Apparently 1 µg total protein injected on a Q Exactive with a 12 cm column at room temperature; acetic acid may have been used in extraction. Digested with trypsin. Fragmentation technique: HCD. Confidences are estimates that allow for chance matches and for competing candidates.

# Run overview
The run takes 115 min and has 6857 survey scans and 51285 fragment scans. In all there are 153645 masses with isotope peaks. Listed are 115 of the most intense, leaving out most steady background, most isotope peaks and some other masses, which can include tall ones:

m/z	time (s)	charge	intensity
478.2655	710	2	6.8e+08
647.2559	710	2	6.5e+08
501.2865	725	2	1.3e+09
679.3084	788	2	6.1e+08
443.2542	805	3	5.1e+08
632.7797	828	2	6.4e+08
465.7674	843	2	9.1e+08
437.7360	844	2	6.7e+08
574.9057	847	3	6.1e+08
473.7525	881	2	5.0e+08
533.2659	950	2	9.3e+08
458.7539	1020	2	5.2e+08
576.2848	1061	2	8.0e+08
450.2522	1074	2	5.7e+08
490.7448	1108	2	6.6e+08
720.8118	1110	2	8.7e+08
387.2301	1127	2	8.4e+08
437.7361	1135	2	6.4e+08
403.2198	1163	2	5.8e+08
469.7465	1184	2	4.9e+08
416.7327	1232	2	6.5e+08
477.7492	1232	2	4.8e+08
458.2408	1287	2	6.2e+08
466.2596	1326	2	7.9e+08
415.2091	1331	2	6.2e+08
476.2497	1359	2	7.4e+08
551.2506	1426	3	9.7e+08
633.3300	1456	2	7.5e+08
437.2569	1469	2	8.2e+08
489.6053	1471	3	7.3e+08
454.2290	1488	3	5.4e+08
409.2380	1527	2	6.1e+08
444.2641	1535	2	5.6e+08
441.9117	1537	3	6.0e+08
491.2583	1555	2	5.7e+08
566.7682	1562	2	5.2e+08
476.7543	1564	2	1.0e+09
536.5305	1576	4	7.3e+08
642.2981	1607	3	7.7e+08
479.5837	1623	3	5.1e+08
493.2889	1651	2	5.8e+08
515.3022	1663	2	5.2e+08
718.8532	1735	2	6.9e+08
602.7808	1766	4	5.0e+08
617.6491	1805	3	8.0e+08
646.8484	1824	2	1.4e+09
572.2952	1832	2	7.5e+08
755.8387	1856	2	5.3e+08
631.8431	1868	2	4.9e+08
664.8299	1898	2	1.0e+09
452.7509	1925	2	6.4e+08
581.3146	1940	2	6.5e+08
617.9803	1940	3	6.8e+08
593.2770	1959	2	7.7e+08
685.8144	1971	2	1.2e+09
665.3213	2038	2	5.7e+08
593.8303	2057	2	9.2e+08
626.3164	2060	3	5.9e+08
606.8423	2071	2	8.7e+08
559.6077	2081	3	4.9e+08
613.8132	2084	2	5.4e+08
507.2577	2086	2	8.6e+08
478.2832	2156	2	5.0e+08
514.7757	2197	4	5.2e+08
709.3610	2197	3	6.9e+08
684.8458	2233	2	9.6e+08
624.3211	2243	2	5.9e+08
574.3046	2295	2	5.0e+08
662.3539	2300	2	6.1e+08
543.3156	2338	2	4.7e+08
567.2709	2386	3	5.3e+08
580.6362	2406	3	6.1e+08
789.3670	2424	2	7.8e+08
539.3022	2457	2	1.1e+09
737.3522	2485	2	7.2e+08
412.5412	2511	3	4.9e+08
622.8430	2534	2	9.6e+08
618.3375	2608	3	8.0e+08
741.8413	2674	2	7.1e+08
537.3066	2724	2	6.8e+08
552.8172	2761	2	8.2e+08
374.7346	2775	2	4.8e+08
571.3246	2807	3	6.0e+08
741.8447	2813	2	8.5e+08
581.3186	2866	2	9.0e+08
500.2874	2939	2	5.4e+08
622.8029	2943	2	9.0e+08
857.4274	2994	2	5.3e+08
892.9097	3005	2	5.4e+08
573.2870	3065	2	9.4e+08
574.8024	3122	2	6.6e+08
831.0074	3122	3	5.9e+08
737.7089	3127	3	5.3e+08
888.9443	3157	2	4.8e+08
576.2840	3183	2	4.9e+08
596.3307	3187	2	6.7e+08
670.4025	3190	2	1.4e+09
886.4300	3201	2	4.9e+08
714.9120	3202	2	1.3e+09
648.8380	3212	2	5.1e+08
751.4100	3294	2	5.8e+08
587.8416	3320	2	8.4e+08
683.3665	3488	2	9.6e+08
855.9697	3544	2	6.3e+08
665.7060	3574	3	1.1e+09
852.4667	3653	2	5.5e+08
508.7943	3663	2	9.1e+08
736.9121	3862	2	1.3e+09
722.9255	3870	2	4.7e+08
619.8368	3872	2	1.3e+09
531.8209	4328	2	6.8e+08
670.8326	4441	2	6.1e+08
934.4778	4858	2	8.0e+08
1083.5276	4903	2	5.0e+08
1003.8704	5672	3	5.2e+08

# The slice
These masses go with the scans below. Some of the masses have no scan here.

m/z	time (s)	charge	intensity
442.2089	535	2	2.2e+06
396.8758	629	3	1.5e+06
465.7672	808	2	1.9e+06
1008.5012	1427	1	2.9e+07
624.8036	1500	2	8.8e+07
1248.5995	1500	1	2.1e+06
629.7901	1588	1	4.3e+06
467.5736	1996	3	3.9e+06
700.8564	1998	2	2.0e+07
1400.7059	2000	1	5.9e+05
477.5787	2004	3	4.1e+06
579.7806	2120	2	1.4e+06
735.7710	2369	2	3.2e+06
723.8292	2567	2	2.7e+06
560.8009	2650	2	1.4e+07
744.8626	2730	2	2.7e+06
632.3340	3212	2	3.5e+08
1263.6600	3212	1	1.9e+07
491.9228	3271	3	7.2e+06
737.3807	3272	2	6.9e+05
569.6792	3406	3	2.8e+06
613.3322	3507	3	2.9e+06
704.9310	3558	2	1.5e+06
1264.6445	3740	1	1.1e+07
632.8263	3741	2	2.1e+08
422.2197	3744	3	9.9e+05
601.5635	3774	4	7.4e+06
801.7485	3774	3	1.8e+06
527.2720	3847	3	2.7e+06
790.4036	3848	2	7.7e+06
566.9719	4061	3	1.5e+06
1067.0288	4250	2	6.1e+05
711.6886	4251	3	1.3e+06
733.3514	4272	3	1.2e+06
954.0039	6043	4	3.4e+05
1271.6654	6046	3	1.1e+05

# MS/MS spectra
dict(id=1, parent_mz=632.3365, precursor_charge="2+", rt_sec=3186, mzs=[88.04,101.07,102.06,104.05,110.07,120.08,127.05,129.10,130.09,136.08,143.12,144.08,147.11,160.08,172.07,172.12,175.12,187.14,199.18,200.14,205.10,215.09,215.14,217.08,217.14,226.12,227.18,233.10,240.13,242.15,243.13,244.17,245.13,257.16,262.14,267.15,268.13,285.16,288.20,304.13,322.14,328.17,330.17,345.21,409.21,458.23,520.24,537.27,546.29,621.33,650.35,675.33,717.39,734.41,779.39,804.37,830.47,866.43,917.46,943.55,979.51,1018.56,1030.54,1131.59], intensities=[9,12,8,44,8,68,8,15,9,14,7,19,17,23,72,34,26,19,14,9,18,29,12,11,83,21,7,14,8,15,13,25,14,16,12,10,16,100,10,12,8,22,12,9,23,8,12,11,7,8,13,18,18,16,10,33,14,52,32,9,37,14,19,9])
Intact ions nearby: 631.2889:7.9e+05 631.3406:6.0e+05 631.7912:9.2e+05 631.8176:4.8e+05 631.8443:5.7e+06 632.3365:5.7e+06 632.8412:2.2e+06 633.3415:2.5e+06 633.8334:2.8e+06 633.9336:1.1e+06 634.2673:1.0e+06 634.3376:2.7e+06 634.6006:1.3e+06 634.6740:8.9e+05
Call: NGLISELQFDK
Confidence: 0.99
Matched peaks: 88.04 is imm D; 101.07 is imm Q; 102.06 is imm E; 120.08 is imm F; 129.10 is y1-H2O; 130.09 is y1-NH3; 144.08 is a2; 147.11 is y1; 172.07 is b2; 257.16 is a3; 262.14 is y2; 267.15 is b3-H2O; 268.13 is b3-NH3; 285.16 is b3; 330.17 is internal ISE; 409.21 is y3; 458.23 is internal SELQ; 520.24 is y4-NH3; 537.27 is y4; 650.35 is y5; 779.39 is y6; 866.43 is y7; 979.51 is y8
Probably mixed in: MTLLEEELER, charge 2, m/z 631.82; its peaks: 175.12 is y1; 233.10 is b2; 546.29 is y4; 675.33 is y5; 804.37 is y6; 917.46 is y7; 1030.54 is y8; 1131.59 is y9

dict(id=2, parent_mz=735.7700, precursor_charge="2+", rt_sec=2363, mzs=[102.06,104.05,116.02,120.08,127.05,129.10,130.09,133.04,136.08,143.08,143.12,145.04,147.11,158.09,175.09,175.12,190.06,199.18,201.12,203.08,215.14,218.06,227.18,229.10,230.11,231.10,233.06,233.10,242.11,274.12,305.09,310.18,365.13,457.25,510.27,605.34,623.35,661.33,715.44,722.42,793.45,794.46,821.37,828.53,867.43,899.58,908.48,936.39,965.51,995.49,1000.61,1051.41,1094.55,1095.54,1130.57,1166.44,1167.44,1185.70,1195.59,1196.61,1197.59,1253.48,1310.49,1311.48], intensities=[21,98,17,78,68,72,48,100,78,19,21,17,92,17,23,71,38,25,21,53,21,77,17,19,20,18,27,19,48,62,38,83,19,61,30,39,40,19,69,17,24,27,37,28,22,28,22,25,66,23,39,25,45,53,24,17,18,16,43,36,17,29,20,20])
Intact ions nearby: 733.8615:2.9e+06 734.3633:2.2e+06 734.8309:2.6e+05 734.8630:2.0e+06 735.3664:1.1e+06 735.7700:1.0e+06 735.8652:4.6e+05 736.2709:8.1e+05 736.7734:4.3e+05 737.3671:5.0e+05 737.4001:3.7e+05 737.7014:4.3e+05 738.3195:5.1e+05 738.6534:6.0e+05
Call: C[+57.0215]GSDDDC[+57.0215]GFFYK
Confidence: 0.99
Matched peaks: 120.08 is imm F; 129.10 is y1-H2O; 130.09 is y1-NH3; 133.04 is a1; 136.08 is imm Y; 147.11 is y1; 190.06 is a2; 218.06 is b2; 305.09 is b3; 310.18 is y2; 365.13 is internal C[+57.0215]GF; 457.25 is y3; 661.33 is y5; 821.37 is y6; 936.39 is y7; 1051.41 is y8; 1166.44 is y9; 1167.44 is y9 isotope; 1253.48 is y10; 1310.49 is y11
Probably mixed in: AAMTEGDAVITAYR, charge 2, m/z 734.86; its peaks: 143.08 is b2; 175.12 is y1; 274.12 is b3; 510.27 is y4; 623.35 is y5; 722.42 is y6; 793.45 is y7; 908.48 is y8; 965.51 is y9; 1094.55 is y10; 1195.59 is y11

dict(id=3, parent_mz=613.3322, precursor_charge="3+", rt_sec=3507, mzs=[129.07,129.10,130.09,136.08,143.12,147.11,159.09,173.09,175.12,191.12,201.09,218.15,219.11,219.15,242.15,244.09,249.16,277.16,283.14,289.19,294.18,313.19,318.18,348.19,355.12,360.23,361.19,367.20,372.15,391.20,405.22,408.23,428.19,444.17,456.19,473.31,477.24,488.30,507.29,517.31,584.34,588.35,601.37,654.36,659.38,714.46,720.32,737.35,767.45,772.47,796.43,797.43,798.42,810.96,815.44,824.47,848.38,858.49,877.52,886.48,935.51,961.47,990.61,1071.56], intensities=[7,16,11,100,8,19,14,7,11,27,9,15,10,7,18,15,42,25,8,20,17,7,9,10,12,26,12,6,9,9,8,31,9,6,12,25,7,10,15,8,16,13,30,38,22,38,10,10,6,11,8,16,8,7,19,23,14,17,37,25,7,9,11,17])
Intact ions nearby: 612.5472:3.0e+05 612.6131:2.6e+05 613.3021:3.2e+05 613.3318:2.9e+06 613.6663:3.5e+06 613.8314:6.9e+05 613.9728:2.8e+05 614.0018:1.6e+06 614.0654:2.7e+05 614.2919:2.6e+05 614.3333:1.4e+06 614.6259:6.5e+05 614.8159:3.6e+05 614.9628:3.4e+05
Call: LYAEQDQLYLQLAAAK
Confidence: 0.99
Matched peaks: 129.10 is y1-H2O; 130.09 is y1-NH3; 136.08 is imm Y; 147.11 is y1; 173.09 is internal AE-CO; 201.09 is internal AE; 218.15 is y2; 242.15 is internal QL; 244.09 is internal QD; 249.16 is a2; 277.16 is b2; 289.19 is y3; 313.19 is internal QLA; 348.19 is b3; 360.23 is y4; 372.15 is internal QDQ; 405.22 is internal QLY; 444.17 is internal AEQD; 473.31 is y5; 477.24 is b4; 584.34 is y6-NH3; 601.37 is y6; 720.32 is b6; 848.38 is b7; 877.52 is y8; 961.47 is b8; 990.61 is y9

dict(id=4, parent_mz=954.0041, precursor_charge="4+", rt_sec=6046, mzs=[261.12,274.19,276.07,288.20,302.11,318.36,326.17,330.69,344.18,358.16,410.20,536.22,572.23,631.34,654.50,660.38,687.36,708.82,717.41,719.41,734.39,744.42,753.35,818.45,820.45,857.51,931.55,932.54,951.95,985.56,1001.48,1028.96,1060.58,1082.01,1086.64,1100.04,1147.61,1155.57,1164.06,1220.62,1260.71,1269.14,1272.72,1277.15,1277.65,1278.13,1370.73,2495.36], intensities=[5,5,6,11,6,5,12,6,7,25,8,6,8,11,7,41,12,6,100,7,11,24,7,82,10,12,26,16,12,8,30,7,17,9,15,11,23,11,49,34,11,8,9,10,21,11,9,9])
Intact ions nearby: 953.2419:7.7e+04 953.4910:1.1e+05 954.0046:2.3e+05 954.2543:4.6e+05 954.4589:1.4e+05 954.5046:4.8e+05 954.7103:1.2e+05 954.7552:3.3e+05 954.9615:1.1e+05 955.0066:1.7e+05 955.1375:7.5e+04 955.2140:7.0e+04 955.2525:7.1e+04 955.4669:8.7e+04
Call: VPFNYINEDGTTTALEHVPVEILLSEITGPAAFVR
Confidence: 0.90
Matched peaks: 274.19 is y2; 326.17 is internal PVE; 330.69 is y6++; 344.18 is internal EIT; 660.38 is y6; 717.41 is y7; 734.39 is b6; 818.45 is y8; 951.95 is b17++; 1001.48 is b18++; 1060.58 is y10; 1147.61 is y11; 1164.06 is b21++; 1277.15 is b23++; 1277.65 is b23++ isotope

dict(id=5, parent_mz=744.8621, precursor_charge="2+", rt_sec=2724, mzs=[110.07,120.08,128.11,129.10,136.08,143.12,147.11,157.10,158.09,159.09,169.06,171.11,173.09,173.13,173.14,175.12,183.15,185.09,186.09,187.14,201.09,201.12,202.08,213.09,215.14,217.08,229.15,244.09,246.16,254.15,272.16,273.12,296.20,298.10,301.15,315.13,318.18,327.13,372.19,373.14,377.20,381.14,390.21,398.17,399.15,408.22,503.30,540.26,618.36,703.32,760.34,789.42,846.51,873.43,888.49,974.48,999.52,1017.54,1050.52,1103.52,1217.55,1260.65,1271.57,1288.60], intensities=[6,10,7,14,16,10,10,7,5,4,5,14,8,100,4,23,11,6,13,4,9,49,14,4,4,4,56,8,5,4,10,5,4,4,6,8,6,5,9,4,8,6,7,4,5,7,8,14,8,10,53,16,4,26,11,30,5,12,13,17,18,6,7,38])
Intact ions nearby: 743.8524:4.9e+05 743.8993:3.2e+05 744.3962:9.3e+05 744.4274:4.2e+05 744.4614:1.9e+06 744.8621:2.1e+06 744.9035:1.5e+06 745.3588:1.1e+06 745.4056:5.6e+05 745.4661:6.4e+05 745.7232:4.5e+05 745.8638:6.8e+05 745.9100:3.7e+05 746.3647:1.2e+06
Call: TVANETLGYYMAR
Confidence: 0.99
Matched peaks: 136.08 is imm Y; 158.09 is y1-NH3; 173.13 is a2; 175.12 is y1; 186.09 is internal AN; 187.14 is internal TL-CO; 201.12 is b2; 215.14 is internal TL; 244.09 is internal NE; 246.16 is y2; 254.15 is b3-H2O; 272.16 is b3; 315.13 is internal ANE; 377.20 is y3; 540.26 is y4; 703.32 is y5; 760.34 is y6; 873.43 is y7; 974.48 is y8; 1103.52 is y9; 1217.55 is y10; 1271.57 is y11-NH3; 1288.60 is y11
Probably mixed in: VASNVEVGTQLGWK, charge 2, m/z 744.40; its peaks: 147.11 is y1; 171.11 is b2; 372.19 is b4; 390.21 is y3; 503.30 is y4; 789.42 is y7; 888.49 is y8; 1017.54 is y9

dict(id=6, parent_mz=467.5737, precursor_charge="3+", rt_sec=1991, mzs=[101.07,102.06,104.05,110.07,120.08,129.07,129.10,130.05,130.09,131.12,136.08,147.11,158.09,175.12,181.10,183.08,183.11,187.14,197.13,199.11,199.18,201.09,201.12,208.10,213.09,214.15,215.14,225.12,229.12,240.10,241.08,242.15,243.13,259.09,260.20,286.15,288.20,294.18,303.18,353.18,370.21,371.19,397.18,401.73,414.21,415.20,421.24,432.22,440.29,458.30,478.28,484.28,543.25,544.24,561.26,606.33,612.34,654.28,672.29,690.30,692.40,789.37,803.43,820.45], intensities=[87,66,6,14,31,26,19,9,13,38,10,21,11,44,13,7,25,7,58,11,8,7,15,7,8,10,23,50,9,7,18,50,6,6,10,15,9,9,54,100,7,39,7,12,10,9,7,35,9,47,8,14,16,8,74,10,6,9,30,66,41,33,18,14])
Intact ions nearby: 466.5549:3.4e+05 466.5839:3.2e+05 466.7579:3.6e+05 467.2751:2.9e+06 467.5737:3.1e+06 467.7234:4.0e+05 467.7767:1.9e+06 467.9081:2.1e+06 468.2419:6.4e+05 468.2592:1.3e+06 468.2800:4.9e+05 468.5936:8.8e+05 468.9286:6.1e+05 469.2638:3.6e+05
Call: ELQLQVEEEQR
Confidence: 0.99
Matched peaks: 101.07 is imm Q; 102.06 is a1; 158.09 is y1-NH3; 175.12 is y1; 201.12 is internal VE-CO; 214.15 is internal LQ-CO; 215.14 is a2; 225.12 is b2-H2O; 229.12 is internal VE; 241.08 is internal EE-H2O; 242.15 is internal LQ; 243.13 is b2; 259.09 is internal EE; 286.15 is y2-NH3; 303.18 is y2; 353.18 is b3-H2O; 370.21 is internal QLQ; 371.19 is b3; 414.21 is y3-H2O; 415.20 is y3-NH3; 432.22 is y3; 484.28 is b4; 543.25 is y4-H2O; 561.26 is y4; 612.34 is b5; 672.29 is y5-H2O; 690.30 is y5; 789.37 is y6

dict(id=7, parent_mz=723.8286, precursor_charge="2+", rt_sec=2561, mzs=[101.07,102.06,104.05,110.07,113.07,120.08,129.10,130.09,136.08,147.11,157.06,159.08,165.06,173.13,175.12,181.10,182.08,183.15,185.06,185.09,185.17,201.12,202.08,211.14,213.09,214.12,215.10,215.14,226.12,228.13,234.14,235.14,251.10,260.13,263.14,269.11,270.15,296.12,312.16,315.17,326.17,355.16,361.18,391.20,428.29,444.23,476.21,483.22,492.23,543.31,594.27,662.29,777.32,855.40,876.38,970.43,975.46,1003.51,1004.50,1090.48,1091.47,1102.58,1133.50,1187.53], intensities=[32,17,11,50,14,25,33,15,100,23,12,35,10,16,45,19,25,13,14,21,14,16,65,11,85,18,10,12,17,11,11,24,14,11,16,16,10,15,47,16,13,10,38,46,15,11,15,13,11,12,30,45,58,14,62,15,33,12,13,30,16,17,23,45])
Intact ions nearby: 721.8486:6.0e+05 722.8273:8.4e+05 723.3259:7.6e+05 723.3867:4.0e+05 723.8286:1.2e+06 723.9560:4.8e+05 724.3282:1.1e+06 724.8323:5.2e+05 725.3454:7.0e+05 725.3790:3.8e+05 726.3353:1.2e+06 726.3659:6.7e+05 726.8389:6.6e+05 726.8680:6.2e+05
Call: TGTPDVVDWDADR
Confidence: 0.99
Matched peaks: 159.08 is b2; 175.12 is y1; 260.13 is b3; 312.16 is internal PDV; 361.18 is y3; 476.21 is y4; 594.27 is y10++; 662.29 is y5; 777.32 is y6; 876.38 is y7; 975.46 is y8; 1090.48 is y9; 1187.53 is y10

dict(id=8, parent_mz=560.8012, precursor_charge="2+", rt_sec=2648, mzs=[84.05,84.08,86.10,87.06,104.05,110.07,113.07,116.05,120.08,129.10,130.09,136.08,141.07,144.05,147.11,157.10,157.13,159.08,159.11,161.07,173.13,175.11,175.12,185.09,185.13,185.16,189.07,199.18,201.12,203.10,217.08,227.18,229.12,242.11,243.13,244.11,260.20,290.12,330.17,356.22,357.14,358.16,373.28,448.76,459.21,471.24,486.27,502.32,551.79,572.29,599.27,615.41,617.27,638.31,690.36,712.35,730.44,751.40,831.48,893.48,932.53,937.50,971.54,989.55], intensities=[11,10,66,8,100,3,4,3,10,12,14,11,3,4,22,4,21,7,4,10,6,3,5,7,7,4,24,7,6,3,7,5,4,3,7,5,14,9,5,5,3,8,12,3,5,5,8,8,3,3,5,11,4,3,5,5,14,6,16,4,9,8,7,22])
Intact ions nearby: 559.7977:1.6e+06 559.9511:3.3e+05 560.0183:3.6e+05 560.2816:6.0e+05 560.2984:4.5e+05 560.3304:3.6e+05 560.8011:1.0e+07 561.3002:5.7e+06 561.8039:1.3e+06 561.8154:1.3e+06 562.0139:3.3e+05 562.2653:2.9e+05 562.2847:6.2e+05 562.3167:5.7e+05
Call: MGTTDIELLK
Confidence: 0.99
Matched peaks: 84.05 is imm E-H2O; 84.08 is imm K-NH3; 86.10 is imm L/I; 104.05 is imm M; 129.10 is y1-H2O; 130.09 is y1-NH3; 141.07 is internal GT-H2O; 147.11 is y1; 159.08 is internal GT; 161.07 is a2; 175.11 is internal TT-CO; 185.09 is internal TT-H2O; 189.07 is b2; 199.18 is internal LL-CO; 201.12 is internal DI-CO; 203.10 is internal TT; 217.08 is internal TD; 227.18 is internal LL; 229.12 is internal DI; 243.13 is internal IE; 260.20 is y2; 290.12 is b3; 330.17 is internal TDI; 356.22 is internal IEL; 358.16 is internal DIE; 373.28 is y3; 459.21 is internal TDIE; 471.24 is internal DIEL; 486.27 is y9-H2O++; 502.32 is y4; 551.79 is p-H2O++; 615.41 is y5; 730.44 is y6; 831.48 is y7; 932.53 is y8; 971.54 is y9-H2O; 989.55 is y9

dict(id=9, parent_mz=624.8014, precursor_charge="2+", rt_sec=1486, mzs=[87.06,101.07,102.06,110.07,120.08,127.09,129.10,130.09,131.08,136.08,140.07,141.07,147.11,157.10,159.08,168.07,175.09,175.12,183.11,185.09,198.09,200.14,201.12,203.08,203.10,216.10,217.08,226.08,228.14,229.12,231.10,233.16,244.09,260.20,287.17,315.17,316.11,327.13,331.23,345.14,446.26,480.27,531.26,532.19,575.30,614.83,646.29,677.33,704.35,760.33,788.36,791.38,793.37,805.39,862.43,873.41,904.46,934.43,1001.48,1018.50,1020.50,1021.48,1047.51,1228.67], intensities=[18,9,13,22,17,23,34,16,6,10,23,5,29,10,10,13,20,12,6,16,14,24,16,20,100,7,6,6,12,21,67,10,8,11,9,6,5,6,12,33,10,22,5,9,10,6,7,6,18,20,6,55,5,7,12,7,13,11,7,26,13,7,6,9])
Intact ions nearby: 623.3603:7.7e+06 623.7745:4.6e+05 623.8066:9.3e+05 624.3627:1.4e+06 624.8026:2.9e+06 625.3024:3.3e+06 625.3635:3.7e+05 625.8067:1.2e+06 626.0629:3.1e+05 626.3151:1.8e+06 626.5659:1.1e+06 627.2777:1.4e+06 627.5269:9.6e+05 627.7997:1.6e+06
Call: TENLSEEDALK
Confidence: 0.99
Matched peaks: 87.06 is imm N; 102.06 is imm E; 129.10 is y1-H2O; 130.09 is y1-NH3; 147.11 is y1; 183.11 is internal LS-H2O; 200.14 is internal NL-CO; 201.12 is internal LS; 203.10 is a2; 216.10 is internal EN-CO; 217.08 is internal SE; 226.08 is internal EN-H2O; 228.14 is internal NL; 231.10 is b2; 244.09 is internal EN; 260.20 is y2; 315.17 is internal NLS; 316.11 is internal EDA; 327.13 is b3-H2O; 331.23 is y3; 345.14 is b3; 446.26 is y4; 575.30 is y5; 704.35 is y6; 791.38 is y7; 904.46 is y8; 1001.48 is y9-NH3; 1018.50 is y9

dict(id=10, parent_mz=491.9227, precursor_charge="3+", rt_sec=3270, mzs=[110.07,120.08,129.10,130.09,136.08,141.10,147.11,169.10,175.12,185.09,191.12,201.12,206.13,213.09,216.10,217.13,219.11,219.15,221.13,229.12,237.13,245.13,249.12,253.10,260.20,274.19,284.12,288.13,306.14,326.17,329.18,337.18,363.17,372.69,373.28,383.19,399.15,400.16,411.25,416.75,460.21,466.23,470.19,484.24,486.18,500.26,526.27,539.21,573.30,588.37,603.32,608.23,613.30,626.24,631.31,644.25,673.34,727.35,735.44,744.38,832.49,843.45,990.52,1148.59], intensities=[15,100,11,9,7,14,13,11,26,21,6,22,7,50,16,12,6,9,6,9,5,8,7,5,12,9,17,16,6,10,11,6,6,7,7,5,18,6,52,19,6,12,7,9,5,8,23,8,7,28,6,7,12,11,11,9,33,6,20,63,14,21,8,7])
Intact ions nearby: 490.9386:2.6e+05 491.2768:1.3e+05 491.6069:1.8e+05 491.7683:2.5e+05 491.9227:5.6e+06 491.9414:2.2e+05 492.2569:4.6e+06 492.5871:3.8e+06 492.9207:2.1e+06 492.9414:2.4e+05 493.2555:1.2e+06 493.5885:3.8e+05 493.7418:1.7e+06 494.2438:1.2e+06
Call: PDIGTFVAFDHVR
Confidence: 0.99
Matched peaks: 110.07 is imm H; 120.08 is imm F; 175.12 is y1; 185.09 is a2; 191.12 is internal AF-CO; 201.12 is internal DI-CO; 206.13 is y3++; 213.09 is b2; 219.11 is internal AF; 221.13 is internal TF-CO; 229.12 is internal DI; 237.13 is internal HV; 249.12 is internal TF; 253.10 is internal DH; 274.19 is y2; 288.13 is internal GTF-H2O; 306.14 is internal GTF; 326.17 is b3; 337.18 is y5++; 372.69 is y6++; 383.19 is b4; 400.16 is internal FDH; 411.25 is y3; 466.23 is b5-H2O; 484.24 is b5; 526.27 is y4; 603.32 is a6; 613.30 is b6-H2O; 631.31 is b6; 673.34 is y5; 727.35 is y6-NH3; 744.38 is y6; 843.45 is y7; 990.52 is y8; 1148.59 is y10

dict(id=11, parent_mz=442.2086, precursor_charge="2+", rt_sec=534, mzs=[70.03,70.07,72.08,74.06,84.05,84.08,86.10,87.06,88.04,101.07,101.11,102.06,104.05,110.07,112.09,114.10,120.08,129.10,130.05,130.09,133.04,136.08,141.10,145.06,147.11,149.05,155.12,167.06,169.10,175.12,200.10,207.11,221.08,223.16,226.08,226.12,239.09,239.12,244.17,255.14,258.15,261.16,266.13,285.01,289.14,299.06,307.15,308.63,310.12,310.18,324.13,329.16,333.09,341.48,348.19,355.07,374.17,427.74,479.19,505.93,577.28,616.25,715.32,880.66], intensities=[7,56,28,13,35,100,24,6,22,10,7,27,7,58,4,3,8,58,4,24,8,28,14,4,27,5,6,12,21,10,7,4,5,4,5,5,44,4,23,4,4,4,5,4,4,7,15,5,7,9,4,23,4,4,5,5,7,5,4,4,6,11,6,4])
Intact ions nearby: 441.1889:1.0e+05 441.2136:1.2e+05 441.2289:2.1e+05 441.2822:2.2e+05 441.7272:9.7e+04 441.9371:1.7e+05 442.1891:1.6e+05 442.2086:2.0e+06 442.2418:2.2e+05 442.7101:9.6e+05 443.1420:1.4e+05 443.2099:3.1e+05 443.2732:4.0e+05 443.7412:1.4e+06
Call: PAVHGDC[+57.0215]K
Confidence: 0.98
Matched peaks: 70.07 is imm P; 72.08 is imm V; 84.08 is imm K-NH3; 88.04 is imm D; 101.11 is imm K; 110.07 is imm H; 129.10 is y1-H2O; 130.09 is y1-NH3; 133.04 is imm C(cam); 141.10 is a2; 147.11 is y1; 169.10 is b2; 289.14 is y2-H2O; 307.15 is y2; 308.63 is y5++; 310.12 is internal HGD; 333.09 is internal GDC[+57.0215]; 479.19 is y4; 577.28 is b6; 616.25 is y5; 715.32 is y6

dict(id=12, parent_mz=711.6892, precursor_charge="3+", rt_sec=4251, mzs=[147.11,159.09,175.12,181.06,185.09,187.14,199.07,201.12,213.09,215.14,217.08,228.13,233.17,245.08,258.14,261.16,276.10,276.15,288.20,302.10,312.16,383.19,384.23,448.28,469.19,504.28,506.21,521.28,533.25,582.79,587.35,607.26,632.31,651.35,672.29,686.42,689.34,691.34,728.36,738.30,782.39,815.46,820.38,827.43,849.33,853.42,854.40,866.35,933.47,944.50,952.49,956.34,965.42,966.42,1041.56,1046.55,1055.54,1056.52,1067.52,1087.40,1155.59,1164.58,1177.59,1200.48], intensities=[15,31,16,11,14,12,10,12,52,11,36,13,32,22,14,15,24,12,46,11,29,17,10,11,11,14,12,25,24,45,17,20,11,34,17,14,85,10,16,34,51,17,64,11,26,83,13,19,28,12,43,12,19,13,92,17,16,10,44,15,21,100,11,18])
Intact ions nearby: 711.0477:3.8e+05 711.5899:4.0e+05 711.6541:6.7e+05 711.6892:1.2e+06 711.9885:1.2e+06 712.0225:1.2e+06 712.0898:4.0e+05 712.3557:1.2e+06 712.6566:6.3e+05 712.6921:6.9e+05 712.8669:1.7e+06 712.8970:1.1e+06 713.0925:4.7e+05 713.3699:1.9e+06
Call: TGLINNDVVEIVQMTDDEK
Confidence: 0.90
Matched peaks: 147.11 is y1; 258.14 is y2-H2O; 276.15 is y2; 506.21 is y4; 607.26 is y5; 728.36 is b7; 738.30 is y6; 827.43 is b8; 849.33 is y7-NH3; 866.35 is y7; 965.42 is y8; 1055.54 is b10

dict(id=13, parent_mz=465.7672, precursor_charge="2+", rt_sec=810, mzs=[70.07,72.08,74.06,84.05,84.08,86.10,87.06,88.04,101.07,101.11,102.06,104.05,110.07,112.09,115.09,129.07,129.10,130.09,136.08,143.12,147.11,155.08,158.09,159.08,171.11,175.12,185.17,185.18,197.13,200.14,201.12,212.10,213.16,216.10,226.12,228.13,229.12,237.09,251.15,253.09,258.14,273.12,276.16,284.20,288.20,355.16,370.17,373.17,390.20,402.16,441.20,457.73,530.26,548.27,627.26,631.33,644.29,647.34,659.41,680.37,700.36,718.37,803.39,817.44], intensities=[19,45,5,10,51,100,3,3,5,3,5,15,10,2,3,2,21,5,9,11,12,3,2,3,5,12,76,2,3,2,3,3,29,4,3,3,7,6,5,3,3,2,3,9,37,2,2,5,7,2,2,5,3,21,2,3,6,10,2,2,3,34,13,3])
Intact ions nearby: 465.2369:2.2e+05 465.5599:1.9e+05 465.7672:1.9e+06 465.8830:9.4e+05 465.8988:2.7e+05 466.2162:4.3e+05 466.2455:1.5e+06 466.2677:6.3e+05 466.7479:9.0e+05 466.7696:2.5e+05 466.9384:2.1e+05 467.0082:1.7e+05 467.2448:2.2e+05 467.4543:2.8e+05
Call: LVAVGTNEK
Confidence: 0.99
Matched peaks: 72.08 is imm V; 74.06 is imm T; 84.05 is imm E-H2O; 84.08 is imm K-NH3; 86.10 is imm L/I; 87.06 is imm N; 101.11 is imm K; 102.06 is imm E; 129.10 is y1-H2O; 130.09 is y1-NH3; 143.12 is internal VA-CO; 147.11 is y1; 159.08 is internal GT; 171.11 is internal VA; 185.17 is a2; 213.16 is b2; 216.10 is internal TN; 228.13 is internal AVG; 258.14 is y2-H2O; 273.12 is internal GTN; 276.16 is y2; 284.20 is b3; 373.17 is y3-NH3; 390.20 is y3; 402.16 is internal GTNE; 530.26 is y5-H2O; 548.27 is y5; 647.34 is y6; 700.36 is y7-H2O; 718.37 is y7; 817.44 is y8

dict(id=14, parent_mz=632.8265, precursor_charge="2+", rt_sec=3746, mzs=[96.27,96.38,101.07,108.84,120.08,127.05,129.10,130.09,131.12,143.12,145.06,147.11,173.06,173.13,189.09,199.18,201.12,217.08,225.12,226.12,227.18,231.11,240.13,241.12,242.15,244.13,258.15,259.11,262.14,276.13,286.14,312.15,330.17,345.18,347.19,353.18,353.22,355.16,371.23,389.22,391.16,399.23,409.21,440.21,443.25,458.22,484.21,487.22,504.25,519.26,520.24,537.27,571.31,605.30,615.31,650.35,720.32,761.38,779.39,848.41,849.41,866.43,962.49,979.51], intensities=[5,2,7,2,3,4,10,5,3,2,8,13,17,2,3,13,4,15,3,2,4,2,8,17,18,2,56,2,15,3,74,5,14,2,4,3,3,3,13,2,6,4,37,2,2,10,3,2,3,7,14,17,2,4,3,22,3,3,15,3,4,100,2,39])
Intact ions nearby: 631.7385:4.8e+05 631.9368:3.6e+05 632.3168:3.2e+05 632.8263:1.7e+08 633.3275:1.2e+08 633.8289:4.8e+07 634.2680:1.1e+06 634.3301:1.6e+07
Compared with scan 1, the neutral mass is about 0.98 Da heavier. The peaks in common include that scan's y1, y2, y3, y4, y5, y6, y7 and y8. Moved by the same mass: scan 1's b2 to 173.06, b3 to 286.14.
Call: N[+0.9840]GLISELQFDK
Confidence: 0.99
Matched peaks: 101.07 is imm Q; 120.08 is imm F; 129.10 is y1-H2O; 130.09 is y1-NH3; 145.06 is a2; 147.11 is y1; 173.06 is b2; 173.13 is internal IS-CO; 189.09 is internal SE-CO; 199.18 is internal LI-CO; 201.12 is internal IS; 217.08 is internal SE; 227.18 is internal LI; 242.15 is internal LQ; 244.13 is y2-H2O; 258.15 is a3; 262.14 is y2; 276.13 is internal QF; 286.14 is b3; 312.15 is internal ISE-H2O; 330.17 is internal ISE; 371.23 is a4; 389.22 is internal LQF; 391.16 is internal QFD; 399.23 is b4; 409.21 is y3; 443.25 is internal LISE; 519.26 is y4-H2O; 520.24 is y4-NH3; 537.27 is y4; 650.35 is y5; 761.38 is y6-H2O; 779.39 is y6; 848.41 is y7-H2O; 849.41 is y7-NH3; 866.43 is y7; 962.49 is y8-NH3; 979.51 is y8

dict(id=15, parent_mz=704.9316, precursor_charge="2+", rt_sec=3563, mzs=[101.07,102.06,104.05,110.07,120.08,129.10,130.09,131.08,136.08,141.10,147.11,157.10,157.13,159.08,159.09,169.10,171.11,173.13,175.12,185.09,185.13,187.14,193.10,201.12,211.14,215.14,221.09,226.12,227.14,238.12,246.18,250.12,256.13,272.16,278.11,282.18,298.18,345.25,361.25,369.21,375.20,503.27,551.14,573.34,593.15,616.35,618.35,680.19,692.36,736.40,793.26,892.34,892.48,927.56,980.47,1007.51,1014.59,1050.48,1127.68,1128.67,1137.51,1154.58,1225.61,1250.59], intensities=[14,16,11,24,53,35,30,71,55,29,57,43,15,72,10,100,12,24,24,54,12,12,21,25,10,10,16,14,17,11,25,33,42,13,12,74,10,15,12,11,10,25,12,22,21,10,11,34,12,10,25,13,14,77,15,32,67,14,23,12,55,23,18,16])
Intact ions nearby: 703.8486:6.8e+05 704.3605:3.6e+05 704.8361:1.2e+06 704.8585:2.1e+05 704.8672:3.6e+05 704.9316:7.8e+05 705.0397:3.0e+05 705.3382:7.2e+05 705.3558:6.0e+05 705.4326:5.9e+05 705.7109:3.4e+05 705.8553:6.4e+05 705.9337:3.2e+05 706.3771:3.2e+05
Call: PALLSPIVSGSVLR
Confidence: 0.90
Matched peaks: 141.10 is a2; 169.10 is b2; 175.12 is y1; 282.18 is b3; 298.18 is internal LSP; 618.35 is y6; 927.56 is y9; 1014.59 is y10; 1127.68 is y11

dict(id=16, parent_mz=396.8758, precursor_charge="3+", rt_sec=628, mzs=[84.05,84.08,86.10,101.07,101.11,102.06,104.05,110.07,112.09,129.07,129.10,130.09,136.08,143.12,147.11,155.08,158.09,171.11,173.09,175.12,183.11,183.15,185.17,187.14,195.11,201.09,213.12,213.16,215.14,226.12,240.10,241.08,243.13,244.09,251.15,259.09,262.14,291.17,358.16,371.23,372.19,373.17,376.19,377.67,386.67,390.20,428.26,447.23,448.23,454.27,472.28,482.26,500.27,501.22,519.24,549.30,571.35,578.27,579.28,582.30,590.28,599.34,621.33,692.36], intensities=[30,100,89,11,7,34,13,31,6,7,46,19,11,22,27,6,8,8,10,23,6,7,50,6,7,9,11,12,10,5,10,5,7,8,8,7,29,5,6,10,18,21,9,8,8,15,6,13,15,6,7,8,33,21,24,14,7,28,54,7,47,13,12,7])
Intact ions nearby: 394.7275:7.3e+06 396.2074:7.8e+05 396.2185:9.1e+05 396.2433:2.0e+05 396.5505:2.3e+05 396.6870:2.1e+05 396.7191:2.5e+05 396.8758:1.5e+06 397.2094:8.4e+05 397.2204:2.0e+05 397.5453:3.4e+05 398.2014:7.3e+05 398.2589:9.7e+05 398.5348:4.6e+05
Call: KIEEVAEQDK
Confidence: 0.99
Matched peaks: 84.05 is imm E-H2O; 84.08 is imm K-NH3; 86.10 is imm L/I; 101.07 is imm Q; 101.11 is a1; 102.06 is imm E; 129.10 is y1-H2O; 130.09 is y1-NH3; 147.11 is y1; 262.14 is y2; 291.17 is b5-H2O++; 358.16 is internal EEV; 371.23 is b3; 372.19 is y3-H2O; 373.17 is y3-NH3; 390.20 is y3; 472.28 is a4; 482.26 is b4-H2O; 500.27 is b4; 519.24 is y4; 571.35 is a5; 590.28 is y5; 599.34 is b5

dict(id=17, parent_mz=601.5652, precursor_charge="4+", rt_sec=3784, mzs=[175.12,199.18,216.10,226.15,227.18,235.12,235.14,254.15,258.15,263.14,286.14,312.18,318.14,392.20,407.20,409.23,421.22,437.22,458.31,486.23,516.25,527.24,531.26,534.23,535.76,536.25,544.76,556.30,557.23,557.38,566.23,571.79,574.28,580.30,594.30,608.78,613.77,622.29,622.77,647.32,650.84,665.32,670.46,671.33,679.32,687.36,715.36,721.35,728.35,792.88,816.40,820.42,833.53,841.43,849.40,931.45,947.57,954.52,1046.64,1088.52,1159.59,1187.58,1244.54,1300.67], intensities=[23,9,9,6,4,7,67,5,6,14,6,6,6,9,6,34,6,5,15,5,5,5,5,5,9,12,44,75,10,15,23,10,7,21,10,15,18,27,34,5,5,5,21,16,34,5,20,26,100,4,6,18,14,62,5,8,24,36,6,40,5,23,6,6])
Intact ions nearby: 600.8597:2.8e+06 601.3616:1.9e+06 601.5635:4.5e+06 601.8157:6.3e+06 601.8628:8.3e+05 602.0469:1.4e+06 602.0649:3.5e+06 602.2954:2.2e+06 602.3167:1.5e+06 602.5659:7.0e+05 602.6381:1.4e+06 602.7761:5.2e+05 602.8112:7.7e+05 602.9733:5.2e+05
Call: VYPGYFHITTNGVLLGDFPHR
Confidence: 0.99
Matched peaks: 175.12 is y1; 199.18 is internal LL-CO; 216.10 is internal TN; 227.18 is internal LL; 235.12 is internal PH; 235.14 is a2; 263.14 is b2; 286.14 is internal LGD; 312.18 is y2; 318.14 is internal YPG; 392.20 is y3-NH3; 409.23 is y3; 421.22 is y7++; 556.30 is y4; 647.32 is b11++; 671.33 is y5; 715.36 is internal PGYFHI; 728.35 is y6; 841.43 is y7; 954.52 is y8

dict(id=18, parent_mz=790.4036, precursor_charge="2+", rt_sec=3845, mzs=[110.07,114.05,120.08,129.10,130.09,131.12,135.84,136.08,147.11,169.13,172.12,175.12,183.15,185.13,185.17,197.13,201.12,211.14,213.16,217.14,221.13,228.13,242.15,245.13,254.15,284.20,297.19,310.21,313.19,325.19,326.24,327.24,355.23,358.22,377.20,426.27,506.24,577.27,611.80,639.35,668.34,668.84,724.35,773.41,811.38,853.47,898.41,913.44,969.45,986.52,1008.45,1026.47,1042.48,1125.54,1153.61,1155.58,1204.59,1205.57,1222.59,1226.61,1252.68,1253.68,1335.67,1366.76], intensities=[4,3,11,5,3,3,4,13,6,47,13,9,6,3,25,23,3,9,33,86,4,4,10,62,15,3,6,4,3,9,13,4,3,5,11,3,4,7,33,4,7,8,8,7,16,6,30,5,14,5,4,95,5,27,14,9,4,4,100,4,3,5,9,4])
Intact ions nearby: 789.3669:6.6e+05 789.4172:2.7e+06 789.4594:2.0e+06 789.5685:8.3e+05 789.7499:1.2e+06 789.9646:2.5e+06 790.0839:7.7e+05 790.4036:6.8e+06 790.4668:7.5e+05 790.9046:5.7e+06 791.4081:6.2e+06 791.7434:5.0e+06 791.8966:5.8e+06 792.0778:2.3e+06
Call: MILPVGASSFAEAMR
Confidence: 0.99
Matched peaks: 120.08 is imm F; 169.13 is internal PV-CO; 175.12 is y1; 183.15 is internal LP-CO; 197.13 is internal PV; 211.14 is internal LP; 217.14 is a2; 228.13 is internal VGA; 245.13 is b2; 254.15 is internal PVG; 310.21 is internal LPV; 325.19 is internal PVGA; 358.22 is b3; 377.20 is y3; 506.24 is y4; 577.27 is y5; 611.80 is y12++; 668.34 is y13++; 668.84 is y13++ isotope; 724.35 is y6; 811.38 is y7; 898.41 is y8; 969.45 is y9; 1008.45 is y10-H2O; 1026.47 is y10; 1125.54 is y11; 1204.59 is y12-H2O; 1205.57 is y12-NH3; 1222.59 is y12; 1335.67 is y13

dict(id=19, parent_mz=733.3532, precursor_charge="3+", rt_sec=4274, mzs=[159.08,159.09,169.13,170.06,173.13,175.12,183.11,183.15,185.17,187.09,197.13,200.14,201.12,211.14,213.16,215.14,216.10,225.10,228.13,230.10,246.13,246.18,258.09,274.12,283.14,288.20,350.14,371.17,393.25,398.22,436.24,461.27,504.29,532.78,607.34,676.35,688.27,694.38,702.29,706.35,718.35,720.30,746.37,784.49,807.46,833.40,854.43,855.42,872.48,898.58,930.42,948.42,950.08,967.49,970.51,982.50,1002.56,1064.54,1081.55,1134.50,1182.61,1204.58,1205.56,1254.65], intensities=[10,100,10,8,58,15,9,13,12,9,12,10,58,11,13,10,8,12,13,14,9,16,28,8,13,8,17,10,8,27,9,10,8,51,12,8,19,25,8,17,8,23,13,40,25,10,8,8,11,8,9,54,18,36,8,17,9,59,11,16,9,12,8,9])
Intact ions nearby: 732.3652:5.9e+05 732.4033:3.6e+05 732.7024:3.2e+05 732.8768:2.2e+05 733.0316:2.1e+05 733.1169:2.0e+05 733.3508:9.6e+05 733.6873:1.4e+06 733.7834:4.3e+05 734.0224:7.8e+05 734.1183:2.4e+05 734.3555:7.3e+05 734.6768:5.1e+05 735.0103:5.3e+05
Call: LFHSFNSDWPC[+57.0215]LSFDVVK
Confidence: 0.99
Matched peaks: 159.09 is imm W; 173.13 is y3++; 183.11 is internal LS-H2O; 201.12 is internal LS; 225.10 is internal HS; 230.10 is internal PC[+57.0215]-CO; 246.13 is internal C[+57.0215]L-CO; 246.18 is y2; 258.09 is internal PC[+57.0215]; 274.12 is internal C[+57.0215]L; 350.14 is internal SFD; 371.17 is internal PC[+57.0215]L; 398.22 is b3; 532.78 is y9++; 607.34 is y5; 694.38 is y6; 720.30 is internal PC[+57.0215]LSFD; 746.37 is b6; 807.46 is y7; 833.40 is b7; 930.42 is b8-H2O; 948.42 is b8; 967.49 is y8; 1064.54 is y9; 1134.50 is b9

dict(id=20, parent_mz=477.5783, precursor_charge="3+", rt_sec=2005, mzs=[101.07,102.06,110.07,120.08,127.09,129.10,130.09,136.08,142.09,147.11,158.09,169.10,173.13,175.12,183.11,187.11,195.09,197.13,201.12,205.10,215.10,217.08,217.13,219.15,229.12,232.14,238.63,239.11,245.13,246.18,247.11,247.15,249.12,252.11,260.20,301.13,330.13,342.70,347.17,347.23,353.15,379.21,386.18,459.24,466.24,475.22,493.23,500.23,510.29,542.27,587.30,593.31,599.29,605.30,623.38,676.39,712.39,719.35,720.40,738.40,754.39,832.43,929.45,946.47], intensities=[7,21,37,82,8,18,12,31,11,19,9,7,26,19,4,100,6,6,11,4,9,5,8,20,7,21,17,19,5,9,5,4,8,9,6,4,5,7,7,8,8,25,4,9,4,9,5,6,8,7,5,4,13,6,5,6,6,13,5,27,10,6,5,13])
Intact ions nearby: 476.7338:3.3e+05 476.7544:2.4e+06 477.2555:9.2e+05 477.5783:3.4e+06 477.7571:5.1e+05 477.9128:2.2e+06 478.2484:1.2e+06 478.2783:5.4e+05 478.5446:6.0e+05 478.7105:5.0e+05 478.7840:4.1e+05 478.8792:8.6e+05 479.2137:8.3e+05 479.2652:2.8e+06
Call: VFTHNINEPFGR
Confidence: 0.99
Matched peaks: 102.06 is imm E; 110.07 is imm H; 120.08 is imm F; 158.09 is y1-NH3; 175.12 is y1; 219.15 is a2; 232.14 is y2; 238.63 is y4++; 247.15 is b2; 353.15 is internal THN; 379.21 is y3; 386.18 is internal FTH; 459.24 is y4-NH3; 500.23 is internal FTHN; 542.27 is y9++; 587.30 is y5-H2O; 599.29 is b5; 605.30 is y5; 719.35 is y6; 832.43 is y7; 929.45 is y8-NH3; 946.47 is y8
Probably mixed in: DVDLYTVK, charge 2, m/z 476.75; its peaks: 147.11 is y1; 215.10 is b2; 246.18 is y2; 330.13 is b3; 347.23 is y3; 510.29 is y4; 623.38 is y5; 738.40 is y6

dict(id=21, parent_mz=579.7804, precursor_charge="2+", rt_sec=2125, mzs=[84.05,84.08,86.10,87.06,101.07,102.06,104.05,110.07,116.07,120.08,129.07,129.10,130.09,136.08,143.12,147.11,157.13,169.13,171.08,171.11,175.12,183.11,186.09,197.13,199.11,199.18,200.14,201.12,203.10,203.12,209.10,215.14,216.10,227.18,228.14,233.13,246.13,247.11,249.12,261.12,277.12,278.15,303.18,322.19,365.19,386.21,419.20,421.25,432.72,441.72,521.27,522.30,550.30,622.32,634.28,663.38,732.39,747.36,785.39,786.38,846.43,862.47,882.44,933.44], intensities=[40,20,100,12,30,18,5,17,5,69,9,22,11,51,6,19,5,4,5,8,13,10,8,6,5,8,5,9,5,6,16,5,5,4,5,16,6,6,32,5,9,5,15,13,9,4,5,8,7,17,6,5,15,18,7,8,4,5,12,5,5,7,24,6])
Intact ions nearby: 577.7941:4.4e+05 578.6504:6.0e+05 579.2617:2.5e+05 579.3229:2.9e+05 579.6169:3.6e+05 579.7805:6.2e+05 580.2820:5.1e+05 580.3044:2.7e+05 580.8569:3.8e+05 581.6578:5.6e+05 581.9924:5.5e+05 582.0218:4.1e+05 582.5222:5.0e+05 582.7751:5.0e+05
Call: FEPYTGVSMK
Confidence: 0.99
Matched peaks: 84.05 is imm E-H2O; 84.08 is imm K-NH3; 102.06 is imm E; 104.05 is imm M; 120.08 is imm F; 129.10 is y1-H2O; 130.09 is y1-NH3; 136.08 is imm Y; 147.11 is y1; 249.12 is a2; 261.12 is y2-NH3; 277.12 is b2; 278.15 is y2; 365.19 is y3; 419.20 is internal PYTG; 432.72 is y8-H2O++; 441.72 is y8++; 521.27 is y5; 622.32 is y6; 785.39 is y7; 882.44 is y8
Probably mixed in: AHLVEIQVNGGTIEQK, charge 3, m/z 579.32; its peaks: 209.10 is b2; 322.19 is b3; 421.25 is b4; 550.30 is b5; 663.38 is b6; 732.39 is y7; 846.43 is y8

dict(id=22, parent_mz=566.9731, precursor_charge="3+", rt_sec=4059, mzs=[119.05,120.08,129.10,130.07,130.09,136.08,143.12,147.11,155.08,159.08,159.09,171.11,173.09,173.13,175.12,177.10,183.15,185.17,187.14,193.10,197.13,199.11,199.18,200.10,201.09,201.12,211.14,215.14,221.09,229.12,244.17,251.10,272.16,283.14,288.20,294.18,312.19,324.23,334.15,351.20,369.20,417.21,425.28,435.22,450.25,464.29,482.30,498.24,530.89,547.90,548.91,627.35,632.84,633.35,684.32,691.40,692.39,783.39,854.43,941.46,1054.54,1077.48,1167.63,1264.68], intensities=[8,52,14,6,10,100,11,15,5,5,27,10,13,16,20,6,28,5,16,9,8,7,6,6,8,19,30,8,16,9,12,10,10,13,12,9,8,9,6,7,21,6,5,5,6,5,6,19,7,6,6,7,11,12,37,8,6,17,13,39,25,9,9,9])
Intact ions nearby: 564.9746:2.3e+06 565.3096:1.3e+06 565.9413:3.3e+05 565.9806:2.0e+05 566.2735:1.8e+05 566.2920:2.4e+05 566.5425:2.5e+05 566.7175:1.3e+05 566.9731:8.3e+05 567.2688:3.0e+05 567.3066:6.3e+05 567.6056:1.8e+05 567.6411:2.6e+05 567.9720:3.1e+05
Call: YGITPLLSAVWEGHR
Confidence: 0.99
Matched peaks: 136.08 is imm Y; 143.12 is internal GI-CO; 159.08 is internal SA; 159.09 is imm W; 171.11 is internal GI; 173.13 is internal LS-CO; 175.12 is y1; 183.15 is internal PL-CO; 187.14 is internal IT-CO; 193.10 is a2; 197.13 is internal IT-H2O; 199.11 is internal TP; 201.12 is internal LS; 211.14 is internal PL; 215.14 is internal IT; 221.09 is b2; 272.16 is internal GIT; 294.18 is internal ITP-H2O; 312.19 is internal ITP; 324.23 is internal PLL; 334.15 is y5-NH3++; 369.20 is y3; 417.21 is b4-H2O; 425.28 is internal ITPL; 435.22 is b4; 482.30 is internal PLLSA; 498.24 is y4; 627.35 is b6-H2O; 632.84 is y11++; 633.35 is y11++ isotope; 684.32 is y5; 783.39 is y6; 854.43 is y7; 941.46 is y8; 1054.54 is y9; 1167.63 is y10; 1264.68 is y11

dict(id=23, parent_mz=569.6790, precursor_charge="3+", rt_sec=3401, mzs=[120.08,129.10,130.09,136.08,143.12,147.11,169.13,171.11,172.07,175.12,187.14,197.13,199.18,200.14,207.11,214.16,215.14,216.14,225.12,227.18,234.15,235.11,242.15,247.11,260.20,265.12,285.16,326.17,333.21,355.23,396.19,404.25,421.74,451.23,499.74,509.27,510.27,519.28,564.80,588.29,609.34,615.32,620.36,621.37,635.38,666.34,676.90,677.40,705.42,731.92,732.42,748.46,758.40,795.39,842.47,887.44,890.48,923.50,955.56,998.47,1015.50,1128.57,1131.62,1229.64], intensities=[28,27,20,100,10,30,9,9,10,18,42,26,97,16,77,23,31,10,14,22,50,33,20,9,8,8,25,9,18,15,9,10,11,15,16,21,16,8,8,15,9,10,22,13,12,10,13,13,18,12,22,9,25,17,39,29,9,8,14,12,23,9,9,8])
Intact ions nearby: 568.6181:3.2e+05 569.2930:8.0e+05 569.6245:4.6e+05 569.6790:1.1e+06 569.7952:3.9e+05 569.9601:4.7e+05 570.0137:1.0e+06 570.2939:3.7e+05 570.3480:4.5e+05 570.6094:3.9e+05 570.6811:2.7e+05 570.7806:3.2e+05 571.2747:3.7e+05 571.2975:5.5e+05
Call: LIQIGNLIHSSVVVSK
Confidence: 0.99
Matched peaks: 129.10 is y1-H2O; 130.09 is y1-NH3; 147.11 is y1; 199.18 is a2; 216.14 is y2-H2O; 227.18 is b2; 234.15 is y2; 285.16 is internal IGN; 333.21 is y3; 355.23 is b3; 421.74 is y8++; 620.36 is y12++; 621.37 is b6-H2O; 676.90 is y13++; 677.40 is y13++ isotope; 705.42 is y7; 731.92 is y14-H2O++; 732.42 is y14-NH3++; 842.47 is y8; 955.56 is y9
Probably mixed in: AYELTLQEGLHFER, charge 3, m/z 569.29; its peaks: 175.12 is y1; 235.11 is b2; 451.23 is y3; 588.29 is y4; 758.40 is y6; 887.44 is y7; 1015.50 is y8; 1128.57 is y9; 1229.64 is y10

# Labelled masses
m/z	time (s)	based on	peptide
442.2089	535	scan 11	PAVHGDC[+57.0215]K
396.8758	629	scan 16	KIEEVAEQDK
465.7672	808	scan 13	LVAVGTNEK
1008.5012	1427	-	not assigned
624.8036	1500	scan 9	TENLSEEDALK
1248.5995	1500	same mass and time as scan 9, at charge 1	TENLSEEDALK
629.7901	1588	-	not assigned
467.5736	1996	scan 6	ELQLQVEEEQR
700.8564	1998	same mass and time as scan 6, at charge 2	ELQLQVEEEQR
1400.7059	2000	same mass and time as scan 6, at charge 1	ELQLQVEEEQR
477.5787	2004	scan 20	VFTHNINEPFGR
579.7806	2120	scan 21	FEPYTGVSMK
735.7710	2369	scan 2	C[+57.0215]GSDDDC[+57.0215]GFFYK
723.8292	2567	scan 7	TGTPDVVDWDADR
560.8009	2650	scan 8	MGTTDIELLK
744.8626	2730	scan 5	TVANETLGYYMAR
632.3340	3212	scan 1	NGLISELQFDK
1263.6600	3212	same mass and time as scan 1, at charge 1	NGLISELQFDK
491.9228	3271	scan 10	PDIGTFVAFDHVR
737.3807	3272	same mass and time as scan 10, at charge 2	PDIGTFVAFDHVR
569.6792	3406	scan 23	LIQIGNLIHSSVVVSK
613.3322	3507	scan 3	LYAEQDQLYLQLAAAK
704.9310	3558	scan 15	PALLSPIVSGSVLR
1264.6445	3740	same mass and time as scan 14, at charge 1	N[+0.9840]GLISELQFDK
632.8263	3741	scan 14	N[+0.9840]GLISELQFDK
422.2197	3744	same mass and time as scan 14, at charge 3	N[+0.9840]GLISELQFDK
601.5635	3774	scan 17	VYPGYFHITTNGVLLGDFPHR
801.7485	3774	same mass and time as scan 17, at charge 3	VYPGYFHITTNGVLLGDFPHR
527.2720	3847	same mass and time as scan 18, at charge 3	MILPVGASSFAEAMR
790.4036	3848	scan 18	MILPVGASSFAEAMR
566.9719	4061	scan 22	YGITPLLSAVWEGHR
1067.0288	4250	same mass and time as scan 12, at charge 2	TGLINNDVVEIVQMTDDEK
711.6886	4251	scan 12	TGLINNDVVEIVQMTDDEK
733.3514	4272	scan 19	LFHSFNSDWPC[+57.0215]LSFDVVK
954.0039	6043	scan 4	VPFNYINEDGTTTALEHVPVEILLSEITGPAAFVR
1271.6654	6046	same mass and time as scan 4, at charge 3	VPFNYINEDGTTTALEHVPVEILLSEITGPAAFVR